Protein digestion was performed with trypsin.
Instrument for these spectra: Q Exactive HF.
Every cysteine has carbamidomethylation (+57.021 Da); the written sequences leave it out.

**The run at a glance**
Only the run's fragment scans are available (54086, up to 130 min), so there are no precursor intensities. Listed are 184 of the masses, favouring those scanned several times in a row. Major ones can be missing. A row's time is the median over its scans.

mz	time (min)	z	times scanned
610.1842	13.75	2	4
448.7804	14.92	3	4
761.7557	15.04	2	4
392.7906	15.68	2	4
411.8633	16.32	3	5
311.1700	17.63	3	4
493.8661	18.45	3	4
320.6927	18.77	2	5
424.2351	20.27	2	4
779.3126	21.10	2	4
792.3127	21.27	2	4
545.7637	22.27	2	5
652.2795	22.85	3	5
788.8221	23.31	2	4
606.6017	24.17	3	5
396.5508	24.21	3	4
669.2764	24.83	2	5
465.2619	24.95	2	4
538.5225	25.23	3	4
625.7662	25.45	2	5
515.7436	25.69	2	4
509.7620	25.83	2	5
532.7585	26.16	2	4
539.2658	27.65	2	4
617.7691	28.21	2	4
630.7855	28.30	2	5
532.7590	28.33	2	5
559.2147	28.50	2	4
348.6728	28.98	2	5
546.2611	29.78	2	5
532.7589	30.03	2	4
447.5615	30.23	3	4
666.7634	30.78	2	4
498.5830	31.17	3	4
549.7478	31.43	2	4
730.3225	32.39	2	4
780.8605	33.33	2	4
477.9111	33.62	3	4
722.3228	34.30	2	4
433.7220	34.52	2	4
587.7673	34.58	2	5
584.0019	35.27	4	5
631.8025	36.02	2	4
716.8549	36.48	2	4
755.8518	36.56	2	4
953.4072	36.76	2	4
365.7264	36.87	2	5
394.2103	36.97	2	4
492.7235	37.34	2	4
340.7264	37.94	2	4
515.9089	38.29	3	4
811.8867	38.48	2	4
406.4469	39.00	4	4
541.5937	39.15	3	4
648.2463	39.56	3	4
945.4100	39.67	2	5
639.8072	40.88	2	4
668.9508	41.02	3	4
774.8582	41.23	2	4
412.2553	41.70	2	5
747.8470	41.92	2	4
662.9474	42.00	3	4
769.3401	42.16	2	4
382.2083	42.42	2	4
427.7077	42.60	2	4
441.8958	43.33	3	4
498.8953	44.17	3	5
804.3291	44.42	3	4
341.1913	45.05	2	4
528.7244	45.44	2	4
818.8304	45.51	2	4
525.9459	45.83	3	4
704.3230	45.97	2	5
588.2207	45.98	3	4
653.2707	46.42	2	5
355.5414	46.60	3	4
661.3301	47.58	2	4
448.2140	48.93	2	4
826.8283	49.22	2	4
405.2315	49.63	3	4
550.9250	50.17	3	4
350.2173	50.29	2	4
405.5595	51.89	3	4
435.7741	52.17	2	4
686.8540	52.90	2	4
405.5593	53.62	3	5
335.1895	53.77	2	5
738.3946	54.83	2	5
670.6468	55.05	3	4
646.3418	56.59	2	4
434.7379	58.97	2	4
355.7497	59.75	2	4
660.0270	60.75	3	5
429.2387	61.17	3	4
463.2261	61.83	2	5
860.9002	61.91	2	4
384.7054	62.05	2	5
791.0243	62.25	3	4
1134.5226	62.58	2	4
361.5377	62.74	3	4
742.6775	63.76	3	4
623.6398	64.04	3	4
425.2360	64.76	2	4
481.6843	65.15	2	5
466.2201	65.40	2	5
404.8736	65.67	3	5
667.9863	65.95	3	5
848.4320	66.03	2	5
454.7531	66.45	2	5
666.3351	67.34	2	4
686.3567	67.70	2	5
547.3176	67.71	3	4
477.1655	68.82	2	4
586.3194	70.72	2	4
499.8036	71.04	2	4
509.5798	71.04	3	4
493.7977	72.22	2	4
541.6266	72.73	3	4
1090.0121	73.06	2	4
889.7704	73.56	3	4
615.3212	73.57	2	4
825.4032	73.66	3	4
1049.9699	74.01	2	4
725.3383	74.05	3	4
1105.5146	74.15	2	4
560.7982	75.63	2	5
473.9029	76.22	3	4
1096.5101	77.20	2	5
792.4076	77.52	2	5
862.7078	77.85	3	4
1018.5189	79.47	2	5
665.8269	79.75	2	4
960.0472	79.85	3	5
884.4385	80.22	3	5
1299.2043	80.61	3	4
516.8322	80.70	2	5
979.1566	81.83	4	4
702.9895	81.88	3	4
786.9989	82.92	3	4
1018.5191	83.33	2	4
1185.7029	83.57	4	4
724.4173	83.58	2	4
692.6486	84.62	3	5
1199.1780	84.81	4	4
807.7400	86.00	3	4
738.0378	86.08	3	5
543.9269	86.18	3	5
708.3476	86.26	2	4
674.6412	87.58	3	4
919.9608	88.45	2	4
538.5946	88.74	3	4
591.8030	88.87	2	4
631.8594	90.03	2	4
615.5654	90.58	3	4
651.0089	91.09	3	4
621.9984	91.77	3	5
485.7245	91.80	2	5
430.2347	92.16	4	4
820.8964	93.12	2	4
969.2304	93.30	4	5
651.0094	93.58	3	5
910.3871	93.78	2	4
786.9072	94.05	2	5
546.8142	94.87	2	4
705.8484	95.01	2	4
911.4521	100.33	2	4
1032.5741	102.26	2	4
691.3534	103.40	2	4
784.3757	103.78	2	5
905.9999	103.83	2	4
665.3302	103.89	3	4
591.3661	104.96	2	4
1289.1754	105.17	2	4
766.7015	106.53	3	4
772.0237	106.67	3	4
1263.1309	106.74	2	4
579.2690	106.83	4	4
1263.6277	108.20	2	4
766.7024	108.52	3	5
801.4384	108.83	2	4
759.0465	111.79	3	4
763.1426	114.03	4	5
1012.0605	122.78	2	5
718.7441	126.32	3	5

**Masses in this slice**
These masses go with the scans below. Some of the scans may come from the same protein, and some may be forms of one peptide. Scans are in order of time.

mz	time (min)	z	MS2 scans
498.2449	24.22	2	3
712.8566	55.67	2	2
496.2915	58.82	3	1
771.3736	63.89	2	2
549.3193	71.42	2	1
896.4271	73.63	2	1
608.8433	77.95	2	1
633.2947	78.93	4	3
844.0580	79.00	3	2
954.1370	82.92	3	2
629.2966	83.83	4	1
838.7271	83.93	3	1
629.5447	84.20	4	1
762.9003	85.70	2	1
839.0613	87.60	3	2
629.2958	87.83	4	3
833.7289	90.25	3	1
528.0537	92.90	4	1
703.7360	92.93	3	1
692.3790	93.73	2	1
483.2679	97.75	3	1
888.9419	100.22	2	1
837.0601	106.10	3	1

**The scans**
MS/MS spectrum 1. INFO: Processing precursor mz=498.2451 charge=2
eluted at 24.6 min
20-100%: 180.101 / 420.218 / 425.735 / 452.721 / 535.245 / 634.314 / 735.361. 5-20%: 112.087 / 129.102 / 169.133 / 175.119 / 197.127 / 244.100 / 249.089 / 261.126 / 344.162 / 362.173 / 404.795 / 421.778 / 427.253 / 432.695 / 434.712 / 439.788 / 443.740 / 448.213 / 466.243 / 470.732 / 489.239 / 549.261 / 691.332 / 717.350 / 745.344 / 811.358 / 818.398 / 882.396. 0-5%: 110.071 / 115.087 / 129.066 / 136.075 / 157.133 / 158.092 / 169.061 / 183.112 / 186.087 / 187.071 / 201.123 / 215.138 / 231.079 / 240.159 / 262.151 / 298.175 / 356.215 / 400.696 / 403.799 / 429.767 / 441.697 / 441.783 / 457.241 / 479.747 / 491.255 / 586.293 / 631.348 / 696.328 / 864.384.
Call: IM[+15.9949]TVDGTSR
P(correct): 99%
Identified fragments:
mz,ion
112.087,immonium R-NH3
158.092,y1-NH3
175.119,y1
183.112,TV-H2O internal
197.127,b2-CH4SO
201.123,TV internal
231.079,M[+15.9949]T-H2O internal
249.089,M[+15.9949]T internal
261.126,b2
262.151,y2
298.175,b3-CH4SO
344.162,b3-H2O
362.173,b3
420.218,y4
432.695,y8-H2O++
441.697,y8++
466.243,prec-CH4SO++
489.239,prec-H2O++
535.245,y5
634.314,y6
717.350,y7-H2O
735.361,y7
818.398,y8-CH4SO
864.384,y8-H2O
882.396,y8

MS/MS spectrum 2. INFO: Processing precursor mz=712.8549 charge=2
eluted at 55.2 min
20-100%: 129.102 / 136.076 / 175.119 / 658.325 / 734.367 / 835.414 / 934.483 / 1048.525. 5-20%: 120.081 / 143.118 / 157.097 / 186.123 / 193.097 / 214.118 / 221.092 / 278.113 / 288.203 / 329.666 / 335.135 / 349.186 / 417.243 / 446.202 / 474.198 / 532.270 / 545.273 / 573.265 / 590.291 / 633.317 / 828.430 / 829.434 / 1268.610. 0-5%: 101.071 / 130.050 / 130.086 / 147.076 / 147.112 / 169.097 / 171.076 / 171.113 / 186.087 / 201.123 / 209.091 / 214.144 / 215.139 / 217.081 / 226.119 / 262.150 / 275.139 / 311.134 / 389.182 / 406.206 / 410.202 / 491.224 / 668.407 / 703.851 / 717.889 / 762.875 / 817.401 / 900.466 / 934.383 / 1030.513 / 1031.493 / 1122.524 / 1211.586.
Call: GVGYNVTTTDELR
P(correct): 99%
Identified fragments:
mz,ion
129.102,a2
136.076,immonium Y
157.097,b2
175.119,y1
186.123,a3
193.097,GY-CO internal
201.123,VT internal
214.118,b3
217.081,TD internal
221.092,GY internal
278.113,YN internal
288.203,y2
335.135,GYN internal
417.243,y3
474.198,b5-NH3
491.224,b5
532.270,y4
573.265,b6-NH3
590.291,b6
633.317,y5
703.851,prec-H2O++
734.367,y6
817.401,y7-H2O
835.414,y7
934.483,y8
1030.513,y9-H2O
1031.493,y9-NH3
1048.525,y9
1211.586,y10
1268.610,y11

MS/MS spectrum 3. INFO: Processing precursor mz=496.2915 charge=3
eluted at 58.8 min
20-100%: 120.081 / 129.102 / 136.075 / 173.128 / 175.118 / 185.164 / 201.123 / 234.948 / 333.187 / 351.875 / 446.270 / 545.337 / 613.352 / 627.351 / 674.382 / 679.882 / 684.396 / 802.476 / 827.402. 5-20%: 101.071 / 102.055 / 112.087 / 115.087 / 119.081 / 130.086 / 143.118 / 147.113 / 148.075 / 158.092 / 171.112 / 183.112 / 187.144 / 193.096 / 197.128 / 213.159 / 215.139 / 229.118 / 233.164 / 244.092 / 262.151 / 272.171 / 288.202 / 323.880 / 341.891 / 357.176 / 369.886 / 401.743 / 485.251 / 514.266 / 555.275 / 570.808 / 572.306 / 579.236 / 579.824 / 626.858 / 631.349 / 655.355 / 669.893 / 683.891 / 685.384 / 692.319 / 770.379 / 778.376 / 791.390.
Call: KSLNEIKEVLASR
P(correct): 99%
Identified fragments:
mz,ion
102.055,immonium E
112.087,immonium R-NH3
158.092,y1-NH3
175.118,y1
262.151,y2
333.187,y3
357.176,LNE internal
401.743,y7++
446.270,y4
545.337,y5
555.275,b5-NH3
572.306,b5
579.824,y10++
613.352,b11++
674.382,y6
679.882,y12++
685.384,b6
802.476,y7

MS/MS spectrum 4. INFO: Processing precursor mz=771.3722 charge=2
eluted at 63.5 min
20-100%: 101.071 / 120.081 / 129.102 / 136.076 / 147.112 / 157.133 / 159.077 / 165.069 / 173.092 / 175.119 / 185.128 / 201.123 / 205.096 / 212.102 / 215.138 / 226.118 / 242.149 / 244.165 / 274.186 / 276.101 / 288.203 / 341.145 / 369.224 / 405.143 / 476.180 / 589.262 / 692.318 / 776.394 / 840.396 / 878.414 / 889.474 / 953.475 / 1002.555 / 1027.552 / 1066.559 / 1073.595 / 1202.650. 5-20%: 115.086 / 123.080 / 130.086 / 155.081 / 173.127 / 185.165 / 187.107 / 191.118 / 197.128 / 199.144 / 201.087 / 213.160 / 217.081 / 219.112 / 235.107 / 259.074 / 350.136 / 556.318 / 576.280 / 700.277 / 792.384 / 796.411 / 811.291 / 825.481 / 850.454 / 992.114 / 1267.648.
Call: M[+15.9949]QEALISLM[+31.9898]QMAK
P(correct): 60%
Alternative assignments: M[+15.9949]QEALISLMQM[+31.9898]AK [25%]
Identified fragments for the leading candidate:
mz,ion
101.071,immonium Q
129.102,y1-H2O
130.086,y1-NH3
147.112,y1
201.123,y2-NH3
212.102,b2-CH4SO
259.074,b2-NH3
276.101,b2
341.145,b3-CH4SO
405.143,b3
476.180,b4
589.262,b5
840.396,y7
953.475,y8
1066.559,y9

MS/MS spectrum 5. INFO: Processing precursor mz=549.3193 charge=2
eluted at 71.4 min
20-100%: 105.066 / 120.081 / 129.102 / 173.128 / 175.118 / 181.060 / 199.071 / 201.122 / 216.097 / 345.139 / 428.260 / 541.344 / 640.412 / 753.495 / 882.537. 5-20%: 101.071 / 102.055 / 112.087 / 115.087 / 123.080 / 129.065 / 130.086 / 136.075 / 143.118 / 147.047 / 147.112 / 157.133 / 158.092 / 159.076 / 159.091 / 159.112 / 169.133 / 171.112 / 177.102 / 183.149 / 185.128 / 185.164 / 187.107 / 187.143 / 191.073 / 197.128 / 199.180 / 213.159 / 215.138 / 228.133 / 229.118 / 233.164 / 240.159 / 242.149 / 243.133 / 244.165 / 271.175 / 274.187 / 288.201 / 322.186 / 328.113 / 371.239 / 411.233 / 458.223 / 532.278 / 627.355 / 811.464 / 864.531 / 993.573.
Call: SQELVLPGVR
P(correct): 99%
Identified fragments:
mz,ion
101.071,immonium Q
102.055,immonium E
112.087,immonium R-NH3
158.092,y1-NH3
175.118,y1
185.164,LV-CO internal
199.071,b2-NH3
213.159,LV internal
215.138,EL-CO internal
216.097,b2
243.133,EL internal
271.175,y5++
274.187,y2
328.113,b3-NH3
345.139,b3
411.233,y4-NH3
428.260,y4
458.223,b4
541.344,y5
640.412,y6
753.495,y7
864.531,y8-H2O
882.537,y8
993.573,y9-NH3

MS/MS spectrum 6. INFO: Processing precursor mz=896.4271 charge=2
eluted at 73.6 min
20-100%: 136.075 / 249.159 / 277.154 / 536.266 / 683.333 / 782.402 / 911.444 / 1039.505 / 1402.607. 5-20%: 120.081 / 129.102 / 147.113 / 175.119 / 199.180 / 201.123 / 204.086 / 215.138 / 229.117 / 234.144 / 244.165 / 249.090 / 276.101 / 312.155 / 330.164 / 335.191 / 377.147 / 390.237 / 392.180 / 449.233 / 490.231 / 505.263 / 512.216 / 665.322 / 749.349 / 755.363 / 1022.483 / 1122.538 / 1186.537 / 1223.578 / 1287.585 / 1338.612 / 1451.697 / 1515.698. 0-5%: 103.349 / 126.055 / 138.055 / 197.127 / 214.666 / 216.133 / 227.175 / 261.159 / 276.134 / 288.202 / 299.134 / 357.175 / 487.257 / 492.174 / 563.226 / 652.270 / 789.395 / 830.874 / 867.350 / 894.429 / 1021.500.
Call: LYLDTM[+15.9949]QEVFSNTSK
P(correct): 99%
Identified fragments:
mz,ion
120.081,immonium F
129.102,y1-H2O
136.075,immonium Y
147.113,y1
201.123,LD-CO internal
216.133,y2-H2O
229.117,LD internal
234.144,y2
249.090,TM[+15.9949] internal
249.159,a2
276.101,M[+15.9949]Q internal
277.154,b2
312.155,LDT-H2O internal
330.164,LDT internal
335.191,y3
357.175,QEV internal
377.147,TM[+15.9949]Q internal
390.237,b3
392.180,YLD internal
449.233,y4
487.257,b4-H2O
492.174,DTM[+15.9949]Q internal
505.263,b4
536.266,y5
665.322,y6-H2O
683.333,y6
749.349,y13-H2O++
782.402,y7
830.874,y14-H2O++
911.444,y8
1021.500,y9-H2O
1022.483,y9-NH3
1039.505,y9
1122.538,y10-CH4SO
1186.537,y10
1287.585,y11
1338.612,y12-CH4SO
1402.607,y12
1451.697,y13-CH4SO
1515.698,y13

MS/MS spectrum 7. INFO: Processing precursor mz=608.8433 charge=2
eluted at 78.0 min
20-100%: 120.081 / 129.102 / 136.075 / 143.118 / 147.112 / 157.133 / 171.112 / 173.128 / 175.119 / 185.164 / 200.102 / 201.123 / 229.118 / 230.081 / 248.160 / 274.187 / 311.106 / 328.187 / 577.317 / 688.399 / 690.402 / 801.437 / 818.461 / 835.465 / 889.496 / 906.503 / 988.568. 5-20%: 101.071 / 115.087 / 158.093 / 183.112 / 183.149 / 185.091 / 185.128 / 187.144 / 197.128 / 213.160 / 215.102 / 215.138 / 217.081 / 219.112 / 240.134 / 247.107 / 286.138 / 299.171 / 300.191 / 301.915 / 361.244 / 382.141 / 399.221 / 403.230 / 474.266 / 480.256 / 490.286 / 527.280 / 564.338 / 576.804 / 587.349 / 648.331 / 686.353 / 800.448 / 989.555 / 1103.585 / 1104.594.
Call: unassigned

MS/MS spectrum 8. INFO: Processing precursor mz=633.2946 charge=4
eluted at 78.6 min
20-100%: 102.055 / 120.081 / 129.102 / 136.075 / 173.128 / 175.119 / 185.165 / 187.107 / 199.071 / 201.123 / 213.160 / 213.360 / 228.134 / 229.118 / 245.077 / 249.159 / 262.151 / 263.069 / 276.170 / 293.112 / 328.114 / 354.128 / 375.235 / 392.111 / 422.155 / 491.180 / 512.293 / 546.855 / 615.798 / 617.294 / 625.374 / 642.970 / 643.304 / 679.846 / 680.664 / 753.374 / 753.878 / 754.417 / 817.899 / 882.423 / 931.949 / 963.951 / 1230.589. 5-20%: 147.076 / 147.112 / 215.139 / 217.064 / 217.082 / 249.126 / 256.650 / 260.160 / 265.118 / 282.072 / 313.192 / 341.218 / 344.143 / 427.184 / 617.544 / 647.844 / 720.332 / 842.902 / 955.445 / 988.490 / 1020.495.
Call: M[+15.9949]DEVIYEEFKGTGNM[+15.9949]ELHLSR
P(correct): 99%
Identified fragments:
mz,ion
102.055,immonium E
120.081,immonium F
136.075,immonium Y
173.128,LS-CO internal
175.119,y1
185.165,VI-CO internal
199.071,b2-CH4SO
201.123,LS internal
213.160,VI internal
217.082,DE-CO internal
229.118,EV internal
245.077,DE internal
256.650,y4++
262.151,y2
263.069,b2
265.118,YE-CO internal
276.170,FK internal
293.112,YE internal
313.192,y5++
328.114,b3-CH4SO
344.143,DEV internal
375.235,y3
392.111,b3
422.155,YEE internal
427.184,b4-CH4SO
491.180,b4
512.293,y4
615.798,y11++
617.294,prec-CH4SO++++
617.544,prec-CH4SO++++ isotope
625.374,y5
642.970,y16+++
643.304,y16+++ isotope
647.844,y12-CH4SO++
679.846,y12++
680.664,y17+++
753.374,y13++
753.878,y13++ isotope
754.417,y6
817.899,y14++
882.423,y15++
931.949,y16-CH4SO++
955.445,y16-NH3++
963.951,y16++
988.490,y17-CH4SO++
1020.495,y17++
1230.589,y11

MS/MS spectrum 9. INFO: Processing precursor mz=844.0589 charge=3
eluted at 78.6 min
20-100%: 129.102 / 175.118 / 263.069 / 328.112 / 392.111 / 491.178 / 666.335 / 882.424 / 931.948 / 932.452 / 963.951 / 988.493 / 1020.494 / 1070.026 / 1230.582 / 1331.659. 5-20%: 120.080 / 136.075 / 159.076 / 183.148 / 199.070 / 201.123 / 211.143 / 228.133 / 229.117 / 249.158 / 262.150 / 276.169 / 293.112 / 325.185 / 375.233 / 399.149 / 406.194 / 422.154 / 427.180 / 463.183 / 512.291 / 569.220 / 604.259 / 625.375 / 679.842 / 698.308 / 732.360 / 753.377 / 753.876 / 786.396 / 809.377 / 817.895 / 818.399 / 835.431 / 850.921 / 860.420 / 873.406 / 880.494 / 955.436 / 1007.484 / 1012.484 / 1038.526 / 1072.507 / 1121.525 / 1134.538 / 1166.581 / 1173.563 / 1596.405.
Same neutral mass as scan 8, at another charge and at about the same time. Recurring here: scan 8's y5, y11, y12++, y13++, y14++, y15++, y16++ and y17++.
Call: M[+15.9949]DEVIYEEFKGTGNM[+15.9949]ELHLSR
P(correct): 99%
Identified fragments:
mz,ion
120.080,immonium F
136.075,immonium Y
159.076,GT internal
175.118,y1
199.070,b2-CH4SO
201.123,LS internal
229.117,EV internal
262.150,y2
263.069,b2
276.169,FK internal
293.112,YE internal
328.112,b3-CH4SO
375.233,y3
392.111,b3
406.194,IYE internal
422.154,YEE internal
427.180,b4-CH4SO
463.183,a4
491.178,b4
512.291,y4
569.220,YEEF internal
604.259,b5
625.375,y5
679.842,y12++
753.377,y13++
753.876,y13++ isotope
809.377,y14-NH3++
817.895,y14++
818.399,y14++ isotope
873.406,y15-H2O++
882.424,y15++
931.948,y16-CH4SO++
932.452,y16-CH4SO++ isotope
955.436,y16-NH3++
963.951,y16++
988.493,y17-CH4SO++
1020.494,y17++
1070.026,y18++
1072.507,y9
1134.538,y19++
1166.581,y11-CH4SO
1173.563,y10
1230.582,y11

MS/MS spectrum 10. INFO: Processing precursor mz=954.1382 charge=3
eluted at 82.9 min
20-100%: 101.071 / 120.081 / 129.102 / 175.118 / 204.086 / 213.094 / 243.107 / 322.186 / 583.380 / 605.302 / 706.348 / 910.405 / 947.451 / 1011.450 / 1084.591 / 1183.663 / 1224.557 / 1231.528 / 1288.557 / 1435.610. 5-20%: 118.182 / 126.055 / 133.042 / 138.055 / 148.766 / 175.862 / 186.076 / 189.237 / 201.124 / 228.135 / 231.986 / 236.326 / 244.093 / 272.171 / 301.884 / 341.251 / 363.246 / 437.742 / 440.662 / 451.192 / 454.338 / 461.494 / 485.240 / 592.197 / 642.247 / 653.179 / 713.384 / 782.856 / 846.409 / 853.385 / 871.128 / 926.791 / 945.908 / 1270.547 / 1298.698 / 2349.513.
Call: KVLIEATSNQVNQFGGYTGM[+15.9949]TPADFR
P(correct): 99%
Identified fragments:
mz,ion
101.071,immonium Q
120.081,immonium F
175.118,y1
228.135,QV internal
243.107,NQ internal
322.186,y2
341.251,b3
454.338,b4
583.380,b5
605.302,y5
706.348,y6
713.384,b13++
846.409,y8-CH4SO
853.385,y7
910.405,y8
947.451,y9-CH4SO
1011.450,y9
1084.591,b10
1183.663,b11
1224.557,y12-CH4SO
1231.528,y11
1270.547,y12-H2O
1288.557,y12
1435.610,y13

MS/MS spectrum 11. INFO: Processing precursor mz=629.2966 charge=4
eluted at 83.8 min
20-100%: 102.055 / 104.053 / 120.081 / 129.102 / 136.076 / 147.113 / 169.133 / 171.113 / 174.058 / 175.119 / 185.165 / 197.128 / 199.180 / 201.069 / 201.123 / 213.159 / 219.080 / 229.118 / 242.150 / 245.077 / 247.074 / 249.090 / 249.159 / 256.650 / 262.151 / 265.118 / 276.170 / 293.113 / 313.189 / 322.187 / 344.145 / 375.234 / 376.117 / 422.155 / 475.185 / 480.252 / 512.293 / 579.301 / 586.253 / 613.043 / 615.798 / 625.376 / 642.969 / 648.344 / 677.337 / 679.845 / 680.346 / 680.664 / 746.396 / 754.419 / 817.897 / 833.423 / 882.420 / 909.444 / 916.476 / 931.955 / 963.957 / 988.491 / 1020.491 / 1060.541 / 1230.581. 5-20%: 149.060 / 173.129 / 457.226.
Compared with scan 8, this peptide measures about 15.99 Da lighter. Shared peaks include scan 8's y11++, y12++, y14++, y15++, y16++, y16+++, y17++ and y17+++. Shifted by that mass: scan 8's b2 to 247.074, b3 to 376.117, b4 to 475.185.
Call: MDEVIYEEFKGTGNM[+15.9949]ELHLSR
P(correct): 99%
Identified fragments:
mz,ion
102.055,immonium E
104.053,immonium M
120.081,immonium F
136.076,immonium Y
173.129,LS-CO internal
175.119,y1
185.165,VI-CO internal
201.123,LS internal
213.159,VI internal
219.080,a2
229.118,EV internal
245.077,DE internal
247.074,b2
256.650,y4++
262.151,y2
265.118,YE-CO internal
276.170,FK internal
293.113,YE internal
313.189,y5++
344.145,DEV internal
375.234,y3
376.117,b3
422.155,YEE internal
457.226,DEVI internal
475.185,b4
512.293,y4
615.798,y11++
625.376,y5
642.969,y16+++
679.845,y12++
680.346,y12++ isotope
680.664,y17+++
754.419,y6
817.897,y14++
882.420,y15++
931.955,y16-CH4SO++
963.957,y16++
988.491,y17-CH4SO++
1020.491,y17++
1230.581,y11

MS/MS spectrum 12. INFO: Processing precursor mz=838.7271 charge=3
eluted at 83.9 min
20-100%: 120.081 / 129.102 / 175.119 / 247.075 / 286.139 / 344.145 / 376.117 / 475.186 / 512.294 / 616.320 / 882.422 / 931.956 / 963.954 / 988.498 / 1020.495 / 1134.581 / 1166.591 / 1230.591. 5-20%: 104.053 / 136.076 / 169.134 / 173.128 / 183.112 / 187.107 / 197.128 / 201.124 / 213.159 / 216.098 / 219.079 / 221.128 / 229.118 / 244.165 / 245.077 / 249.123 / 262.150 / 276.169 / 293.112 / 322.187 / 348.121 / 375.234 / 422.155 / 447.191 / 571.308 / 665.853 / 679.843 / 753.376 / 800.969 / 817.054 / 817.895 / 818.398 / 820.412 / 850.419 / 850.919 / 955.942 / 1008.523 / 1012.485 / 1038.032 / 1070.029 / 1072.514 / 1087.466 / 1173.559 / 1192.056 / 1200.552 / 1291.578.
The same neutral mass as scan 11, at another charge and at about the same time. Recurring here: scan 11's y3, y4, y11, y12++, y14++, y15++, y16++ and y17++.
Call: MDEVIYEEFKGTGNM[+15.9949]ELHLSR
P(correct): 99%
Identified fragments:
mz,ion
104.053,immonium M
120.081,immonium F
136.076,immonium Y
173.128,LS-CO internal
175.119,y1
183.112,LS-H2O internal
201.124,LS internal
213.159,VI internal
216.098,GTG internal
219.079,a2
229.118,EV internal
245.077,DE internal
247.075,b2
262.150,y2
276.169,FK internal
293.112,YE internal
344.145,DEV internal
348.121,a3
375.234,y3
376.117,b3
422.155,YEE internal
447.191,a4
475.186,b4
512.294,y4
679.843,y12++
753.376,y13++
817.895,y14++
818.398,y14++ isotope
850.419,y15-CH4SO++
850.919,y15-CH4SO++ isotope
882.422,y15++
931.956,y16-CH4SO++
963.954,y16++
988.498,y17-CH4SO++
1008.523,y9-CH4SO
1020.495,y17++
1038.032,y18-CH4SO++
1070.029,y18++
1072.514,y9
1166.591,y11-CH4SO
1173.559,y10
1192.056,y20++
1230.591,y11

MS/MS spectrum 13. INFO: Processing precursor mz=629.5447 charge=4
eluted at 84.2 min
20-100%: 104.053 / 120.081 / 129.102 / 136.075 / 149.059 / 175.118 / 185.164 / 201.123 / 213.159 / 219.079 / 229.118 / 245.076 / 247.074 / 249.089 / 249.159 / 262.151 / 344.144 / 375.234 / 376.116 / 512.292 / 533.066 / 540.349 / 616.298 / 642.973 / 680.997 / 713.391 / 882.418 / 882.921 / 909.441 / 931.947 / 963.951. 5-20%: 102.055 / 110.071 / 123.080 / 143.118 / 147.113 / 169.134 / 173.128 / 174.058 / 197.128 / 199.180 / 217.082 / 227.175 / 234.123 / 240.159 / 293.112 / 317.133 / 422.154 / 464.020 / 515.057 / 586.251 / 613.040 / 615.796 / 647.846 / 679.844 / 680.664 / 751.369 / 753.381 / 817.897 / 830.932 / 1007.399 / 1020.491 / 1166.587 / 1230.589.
Call: MDEVIYEEFKGTGNM[+15.9949]ELHLSR as its M+1 isotope
P(correct): 99%
Identified fragments:
mz,ion
102.055,immonium E
104.053,immonium M
110.071,immonium H
120.081,immonium F
136.075,immonium Y
175.118,y1
219.079,a2
247.074,b2
262.151,y2
344.144,DEV internal
375.234,y3
376.116,b3
422.154,YEE internal
512.292,y4
615.796,y11++
616.298,y11++ isotope
642.973,y16+++
647.846,y12-CH4SO++
679.844,y12++
680.664,y17+++
680.997,y17+++ isotope
753.381,y13++
817.897,y14++
882.418,y15++
882.921,y15++ isotope
931.947,y16-CH4SO++
963.951,y16++
1020.491,y17++
1166.587,y11-CH4SO
1230.589,y11

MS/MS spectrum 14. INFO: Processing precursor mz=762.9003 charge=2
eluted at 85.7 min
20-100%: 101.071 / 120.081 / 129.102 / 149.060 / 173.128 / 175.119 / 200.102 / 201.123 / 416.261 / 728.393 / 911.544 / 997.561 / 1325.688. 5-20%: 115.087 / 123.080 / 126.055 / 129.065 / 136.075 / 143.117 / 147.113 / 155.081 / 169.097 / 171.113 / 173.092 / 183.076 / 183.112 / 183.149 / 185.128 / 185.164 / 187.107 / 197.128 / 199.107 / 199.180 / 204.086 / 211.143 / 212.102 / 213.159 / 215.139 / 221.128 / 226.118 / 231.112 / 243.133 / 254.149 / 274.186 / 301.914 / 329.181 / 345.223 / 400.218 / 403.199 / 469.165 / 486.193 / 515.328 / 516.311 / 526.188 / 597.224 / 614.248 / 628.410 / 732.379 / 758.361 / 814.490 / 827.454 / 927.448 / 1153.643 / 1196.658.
Call: AQGDNQPWLVAGIR
P(correct): 99%
Identified fragments:
mz,ion
101.071,immonium Q
175.119,y1
183.076,b2-NH3
200.102,b2
345.223,y3
416.261,y4
469.165,b5-NH3
486.193,b5
515.328,y5
597.224,b6-NH3
614.248,b6
628.410,y6
814.490,y7
911.544,y8
1153.643,y10
1325.688,y12

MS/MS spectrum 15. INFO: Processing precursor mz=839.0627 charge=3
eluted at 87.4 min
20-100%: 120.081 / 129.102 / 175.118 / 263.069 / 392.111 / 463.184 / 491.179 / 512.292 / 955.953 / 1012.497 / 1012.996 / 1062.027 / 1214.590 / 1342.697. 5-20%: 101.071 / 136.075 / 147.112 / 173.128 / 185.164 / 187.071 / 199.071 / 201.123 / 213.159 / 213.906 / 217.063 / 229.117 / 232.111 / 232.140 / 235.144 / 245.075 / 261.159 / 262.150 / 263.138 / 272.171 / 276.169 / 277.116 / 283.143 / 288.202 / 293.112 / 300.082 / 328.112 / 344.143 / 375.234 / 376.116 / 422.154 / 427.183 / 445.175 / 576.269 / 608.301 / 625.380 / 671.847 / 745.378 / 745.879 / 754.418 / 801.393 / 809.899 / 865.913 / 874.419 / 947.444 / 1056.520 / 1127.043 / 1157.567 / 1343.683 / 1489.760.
Call: M[+15.9949]DEVIYEEFKGTGNMELHLSR as its M+1 isotope
P(correct): 99%
Identified fragments:
mz,ion
120.081,immonium F
136.075,immonium Y
173.128,LS-CO internal
175.118,y1
185.164,VI-CO internal
199.071,b2-CH4SO
201.123,LS internal
213.159,VI internal
229.117,EV internal
245.075,DE internal
262.150,y2
263.069,b2
276.169,FK internal
277.116,EF internal
293.112,YE internal
328.112,b3-CH4SO
344.143,DEV internal
375.234,y3
392.111,b3
422.154,YEE internal
427.183,b4-CH4SO
463.184,a4
491.179,b4
512.292,y4
625.380,y5
671.847,y12++
745.378,y13++
745.879,y13++ isotope
754.418,y6
801.393,y14-NH3++
809.899,y14++
865.913,y15-NH3++
874.419,y15++
947.444,y16-NH3++
955.953,y16++
1012.497,y17++
1012.996,y17++ isotope
1056.520,y9
1062.027,y18++
1157.567,y10
1214.590,y11
1342.697,y12
1489.760,y13

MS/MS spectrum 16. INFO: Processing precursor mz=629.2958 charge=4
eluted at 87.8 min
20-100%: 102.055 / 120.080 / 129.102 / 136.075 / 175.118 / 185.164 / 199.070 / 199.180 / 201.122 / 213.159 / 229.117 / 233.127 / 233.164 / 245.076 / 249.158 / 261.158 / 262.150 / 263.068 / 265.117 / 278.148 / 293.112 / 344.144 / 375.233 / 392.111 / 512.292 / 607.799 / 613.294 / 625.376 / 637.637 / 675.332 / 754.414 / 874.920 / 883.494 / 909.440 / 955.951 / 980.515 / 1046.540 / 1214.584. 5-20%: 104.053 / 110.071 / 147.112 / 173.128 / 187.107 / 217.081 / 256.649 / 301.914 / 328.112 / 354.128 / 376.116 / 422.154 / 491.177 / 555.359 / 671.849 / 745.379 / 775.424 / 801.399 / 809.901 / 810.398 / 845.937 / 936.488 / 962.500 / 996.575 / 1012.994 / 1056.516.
The same precursor as scan 11, but 4 min later. A modification may sit on another residue here, which would move the fragments between the two sites. Shared peaks include that scan's y1, y2, y3, y4, y4++, y5 and y6.
Call: M[+15.9949]DEVIYEEFKGTGNMELHLSR
P(correct): 99%
Identified fragments:
mz,ion
102.055,immonium E
104.053,immonium M
110.071,immonium H
120.080,immonium F
136.075,immonium Y
173.128,LS-CO internal
175.118,y1
185.164,VI-CO internal
199.070,b2-CH4SO
201.122,LS internal
213.159,VI internal
217.081,DE-CO internal
229.117,EV internal
245.076,DE internal
256.649,y4++
262.150,y2
263.068,b2
265.117,YE-CO internal
293.112,YE internal
328.112,b3-CH4SO
344.144,DEV internal
375.233,y3
392.111,b3
422.154,YEE internal
491.177,b4
512.292,y4
607.799,y11++
613.294,prec-CH4SO++++
625.376,y5
637.637,y16+++
671.849,y12++
675.332,y17+++
745.379,y13++
754.414,y6
809.901,y14++
810.398,y14++ isotope
955.951,y16++
1056.516,y9
1214.584,y11

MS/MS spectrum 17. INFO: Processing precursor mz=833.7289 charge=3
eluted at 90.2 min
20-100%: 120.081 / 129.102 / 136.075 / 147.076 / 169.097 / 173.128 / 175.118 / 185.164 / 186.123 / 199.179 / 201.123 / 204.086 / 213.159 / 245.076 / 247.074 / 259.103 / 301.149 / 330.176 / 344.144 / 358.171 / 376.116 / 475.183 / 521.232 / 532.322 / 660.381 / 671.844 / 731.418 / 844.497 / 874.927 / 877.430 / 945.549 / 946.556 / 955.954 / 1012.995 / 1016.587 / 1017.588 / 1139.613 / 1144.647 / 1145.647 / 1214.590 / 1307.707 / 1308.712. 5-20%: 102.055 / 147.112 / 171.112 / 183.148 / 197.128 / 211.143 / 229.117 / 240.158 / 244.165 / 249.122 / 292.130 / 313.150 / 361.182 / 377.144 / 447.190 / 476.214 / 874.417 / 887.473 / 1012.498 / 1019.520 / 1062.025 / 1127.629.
Call: MDEVIYEEFKGTGNMELHLSR as its M+1 isotope
P(correct): 90%
Identified fragments:
mz,ion
102.055,immonium E
120.081,immonium F
136.075,immonium Y
175.118,y1
247.074,b2
344.144,DEV internal
376.116,b3
447.190,a4
475.183,b4
671.844,y12++
874.417,y15++
955.954,y16++
1012.498,y17++
1012.995,y17++ isotope
1062.025,y18++
1214.590,y11

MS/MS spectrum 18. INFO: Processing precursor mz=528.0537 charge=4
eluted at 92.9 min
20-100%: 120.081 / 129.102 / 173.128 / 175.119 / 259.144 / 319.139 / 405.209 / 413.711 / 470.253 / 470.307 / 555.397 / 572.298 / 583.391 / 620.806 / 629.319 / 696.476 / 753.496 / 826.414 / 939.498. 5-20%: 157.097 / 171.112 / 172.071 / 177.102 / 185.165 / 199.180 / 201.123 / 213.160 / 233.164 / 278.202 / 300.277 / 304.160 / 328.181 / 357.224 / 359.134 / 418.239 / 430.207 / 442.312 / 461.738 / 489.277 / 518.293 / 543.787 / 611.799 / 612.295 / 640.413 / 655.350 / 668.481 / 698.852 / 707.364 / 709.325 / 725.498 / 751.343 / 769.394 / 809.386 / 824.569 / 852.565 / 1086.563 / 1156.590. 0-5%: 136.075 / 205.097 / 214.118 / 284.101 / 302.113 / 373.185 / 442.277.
Call: TRVLILGVNGFIGNHLTER
P(correct): 99%
Identified fragments:
mz,ion
120.081,immonium F
129.102,GV-CO internal
157.097,GV internal
171.112,LG internal
172.071,NG internal
175.119,y1
177.102,GF-CO internal
185.165,VL-CO internal
205.097,GF internal
213.160,VL internal
214.118,VN internal
304.160,y2
319.139,NGF internal
328.181,y5++
357.224,b3
405.209,y3
413.711,y7++
442.312,a4
461.738,y8-NH3++
470.253,y8++
470.307,b4
518.293,y4
543.787,y9++
555.397,a5
572.298,y10++
583.391,b5
620.806,y11-NH3++
629.319,y11++
655.350,y5
668.481,a6
696.476,b6
698.852,y13-NH3++
707.364,y13++
725.498,a7
753.496,b7
769.394,y6
809.386,y7-NH3
824.569,a8
826.414,y7
852.565,b8
939.498,y8
1086.563,y9

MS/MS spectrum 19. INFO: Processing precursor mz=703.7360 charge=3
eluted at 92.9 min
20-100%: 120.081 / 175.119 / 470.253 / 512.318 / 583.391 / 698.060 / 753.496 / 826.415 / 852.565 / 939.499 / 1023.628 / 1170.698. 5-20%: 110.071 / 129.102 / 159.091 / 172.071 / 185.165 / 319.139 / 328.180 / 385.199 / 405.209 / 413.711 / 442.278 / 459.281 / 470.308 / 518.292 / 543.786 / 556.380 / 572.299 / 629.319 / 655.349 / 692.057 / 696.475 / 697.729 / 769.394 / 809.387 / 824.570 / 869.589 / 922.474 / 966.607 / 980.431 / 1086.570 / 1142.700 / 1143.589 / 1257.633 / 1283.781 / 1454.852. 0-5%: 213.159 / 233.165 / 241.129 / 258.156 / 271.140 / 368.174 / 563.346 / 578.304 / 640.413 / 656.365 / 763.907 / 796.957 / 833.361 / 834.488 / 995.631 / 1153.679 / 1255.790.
Same neutral mass as scan 18, at another charge and at about the same time. Recurring here: scan 18's y7, y7++, y8, y8++, y9, y9++, y10++ and y11++.
Call: TRVLILGVNGFIGNHLTER
P(correct): 99%
Identified fragments:
mz,ion
110.071,immonium H
120.081,immonium F
172.071,NG internal
175.119,y1
185.165,VL-CO internal
213.159,VL internal
241.129,b2-NH3
258.156,b2
271.140,GVN internal
319.139,NGF internal
328.180,y5++
385.199,y6++
405.209,y3
413.711,y7++
470.253,y8++
470.308,b4
512.318,b10++
518.292,y4
543.786,y9++
572.299,y10++
583.391,b5
629.319,y11++
655.349,y5
696.475,b6
697.729,prec-H2O+++
698.060,prec-NH3+++
753.496,b7
763.907,y14++
769.394,y6
809.387,y7-NH3
824.570,a8
826.415,y7
852.565,b8
922.474,y8-NH3
939.499,y8
966.607,b9
995.631,a10
1023.628,b10
1086.570,y9
1142.700,a11
1143.589,y10
1153.679,b11-NH3
1170.698,b11
1255.790,a12
1257.633,y11
1283.781,b12
1454.852,b14

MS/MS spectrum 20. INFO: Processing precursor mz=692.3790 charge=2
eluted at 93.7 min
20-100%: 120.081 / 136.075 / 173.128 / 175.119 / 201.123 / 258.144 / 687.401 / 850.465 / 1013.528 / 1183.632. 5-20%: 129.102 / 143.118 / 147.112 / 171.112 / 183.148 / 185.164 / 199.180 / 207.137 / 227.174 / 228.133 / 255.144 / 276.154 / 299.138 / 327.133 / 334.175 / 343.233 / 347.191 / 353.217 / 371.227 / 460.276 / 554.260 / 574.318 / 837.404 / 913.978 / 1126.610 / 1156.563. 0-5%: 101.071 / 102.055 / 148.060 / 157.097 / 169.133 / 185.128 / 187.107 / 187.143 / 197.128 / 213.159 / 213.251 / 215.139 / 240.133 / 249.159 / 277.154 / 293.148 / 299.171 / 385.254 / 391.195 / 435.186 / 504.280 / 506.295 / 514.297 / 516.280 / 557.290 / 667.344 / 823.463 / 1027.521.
Call: unknown

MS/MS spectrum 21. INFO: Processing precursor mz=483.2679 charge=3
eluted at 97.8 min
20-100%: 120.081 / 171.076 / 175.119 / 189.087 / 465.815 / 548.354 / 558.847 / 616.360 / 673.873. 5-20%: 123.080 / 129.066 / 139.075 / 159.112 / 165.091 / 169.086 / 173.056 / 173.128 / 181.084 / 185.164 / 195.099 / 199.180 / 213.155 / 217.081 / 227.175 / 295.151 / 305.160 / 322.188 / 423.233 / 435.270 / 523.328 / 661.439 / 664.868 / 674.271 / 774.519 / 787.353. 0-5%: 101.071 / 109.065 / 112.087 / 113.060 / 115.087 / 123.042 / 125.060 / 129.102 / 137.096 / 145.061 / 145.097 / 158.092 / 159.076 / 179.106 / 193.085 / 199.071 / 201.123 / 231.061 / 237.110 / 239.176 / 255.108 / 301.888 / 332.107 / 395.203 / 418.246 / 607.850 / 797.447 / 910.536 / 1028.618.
Call: TDDAN[+0.9840]RLILLFR
P(correct): 99%
Identified fragments:
mz,ion
112.087,immonium R-NH3
120.081,immonium F
158.092,y1-NH3
175.119,y1
189.087,a2
199.071,b2-H2O
199.180,LI-CO internal
217.081,b2
227.175,LI internal
231.061,DD internal
305.160,y2-NH3
322.188,y2
332.107,b3
418.246,y3-NH3
435.270,y3
465.815,y7++
523.328,y8++
548.354,y4
558.847,y9++
607.850,y10-NH3++
616.360,y10++
661.439,y5
664.868,y11-H2O++
673.873,y11++
674.271,b6
774.519,y6
787.353,b7
1028.618,y8-NH3

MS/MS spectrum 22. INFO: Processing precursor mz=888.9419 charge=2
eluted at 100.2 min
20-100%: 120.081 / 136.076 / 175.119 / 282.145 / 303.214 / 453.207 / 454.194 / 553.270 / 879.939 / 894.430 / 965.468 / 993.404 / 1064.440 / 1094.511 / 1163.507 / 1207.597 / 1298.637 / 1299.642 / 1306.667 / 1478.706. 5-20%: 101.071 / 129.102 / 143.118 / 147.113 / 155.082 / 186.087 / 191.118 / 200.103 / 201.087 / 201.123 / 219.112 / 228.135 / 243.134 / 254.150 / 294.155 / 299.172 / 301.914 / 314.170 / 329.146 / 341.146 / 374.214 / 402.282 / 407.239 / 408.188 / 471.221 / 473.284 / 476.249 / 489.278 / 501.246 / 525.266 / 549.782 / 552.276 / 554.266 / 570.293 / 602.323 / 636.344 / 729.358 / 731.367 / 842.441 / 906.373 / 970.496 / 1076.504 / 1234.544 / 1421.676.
Call: QGLGDVIEAYEEVANR[+14.0157]
P(correct): 20%
Alternative assignments: QGLGDVIEAYEE[+14.0157]VANR [15%]; something else [65%]
Identified fragments for the leading candidate:
mz,ion
101.071,a1
136.076,immonium Y
186.087,b2
201.087,EA internal
228.135,GLG internal
243.134,IE internal
282.145,b3-NH3
299.172,b3
314.170,IEA internal
374.214,y3
453.207,b5-H2O
454.194,b5-NH3
471.221,b5
473.284,y4
552.276,b6-H2O
570.293,b6
602.323,y5
731.367,y6
879.939,prec-H2O++
894.430,y7
965.468,y8
1076.504,y9-H2O
1094.511,y9
1207.597,y10
1306.667,y11
1421.676,y12
1478.706,y13

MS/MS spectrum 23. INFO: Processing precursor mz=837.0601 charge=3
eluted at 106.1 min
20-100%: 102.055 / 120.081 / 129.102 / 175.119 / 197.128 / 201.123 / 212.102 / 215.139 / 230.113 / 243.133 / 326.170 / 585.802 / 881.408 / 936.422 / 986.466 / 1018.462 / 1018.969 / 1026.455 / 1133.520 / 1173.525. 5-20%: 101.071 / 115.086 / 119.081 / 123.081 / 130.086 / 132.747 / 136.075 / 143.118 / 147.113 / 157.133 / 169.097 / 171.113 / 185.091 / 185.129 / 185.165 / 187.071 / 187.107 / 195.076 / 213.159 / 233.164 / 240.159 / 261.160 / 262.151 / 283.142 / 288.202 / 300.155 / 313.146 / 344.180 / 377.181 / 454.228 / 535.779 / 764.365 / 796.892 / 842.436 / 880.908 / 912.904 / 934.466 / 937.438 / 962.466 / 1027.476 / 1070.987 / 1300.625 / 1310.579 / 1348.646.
Call: EITQFQTTFTHFFDQVM[+15.9949]GASR as its M+2 isotope
P(correct): 95%
Identified fragments:
mz,ion
101.071,immonium Q
102.055,a1
120.081,immonium F
175.119,y1
215.139,a2
243.133,b2
262.151,y2
326.170,b3-H2O
344.180,b3
377.181,TQF internal
454.228,b4-H2O
764.365,y7
880.908,y15++
881.408,y15++ isotope
936.422,b15++
962.466,y9-CH4SO
986.466,y17-CH4SO++
1018.462,y17++
1018.969,y17++ isotope
1026.455,y9
1173.525,y10
1310.579,y11

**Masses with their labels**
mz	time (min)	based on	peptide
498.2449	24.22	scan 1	IM[+15.9949]TVDGTSR
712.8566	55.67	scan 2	GVGYNVTTTDELR
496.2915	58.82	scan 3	KSLNEIKEVLASR
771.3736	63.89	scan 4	M[+15.9949]QEALISLM[+31.9898]QMAK (site uncertain)
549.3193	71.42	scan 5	SQELVLPGVR
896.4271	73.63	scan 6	LYLDTM[+15.9949]QEVFSNTSK
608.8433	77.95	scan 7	unassigned
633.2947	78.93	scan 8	M[+15.9949]DEVIYEEFKGTGNM[+15.9949]ELHLSR
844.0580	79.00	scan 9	M[+15.9949]DEVIYEEFKGTGNM[+15.9949]ELHLSR
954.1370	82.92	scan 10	KVLIEATSNQVNQFGGYTGM[+15.9949]TPADFR
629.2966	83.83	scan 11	MDEVIYEEFKGTGNM[+15.9949]ELHLSR
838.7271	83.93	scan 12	MDEVIYEEFKGTGNM[+15.9949]ELHLSR
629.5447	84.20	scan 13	MDEVIYEEFKGTGNM[+15.9949]ELHLSR as its M+1 isotope
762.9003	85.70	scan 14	AQGDNQPWLVAGIR
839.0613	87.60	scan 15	M[+15.9949]DEVIYEEFKGTGNMELHLSR as its M+1 isotope
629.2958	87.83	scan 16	M[+15.9949]DEVIYEEFKGTGNMELHLSR
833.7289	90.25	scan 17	MDEVIYEEFKGTGNMELHLSR as its M+1 isotope
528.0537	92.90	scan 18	TRVLILGVNGFIGNHLTER
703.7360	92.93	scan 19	TRVLILGVNGFIGNHLTER
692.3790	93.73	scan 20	unassigned
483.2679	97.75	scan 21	TDDAN[+0.9840]RLILLFR
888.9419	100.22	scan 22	QGLGDVIEAYEEVANR[+14.0157] (only a guess)
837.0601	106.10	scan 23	EITQFQTTFTHFFDQVM[+15.9949]GASR as its M+2 isotope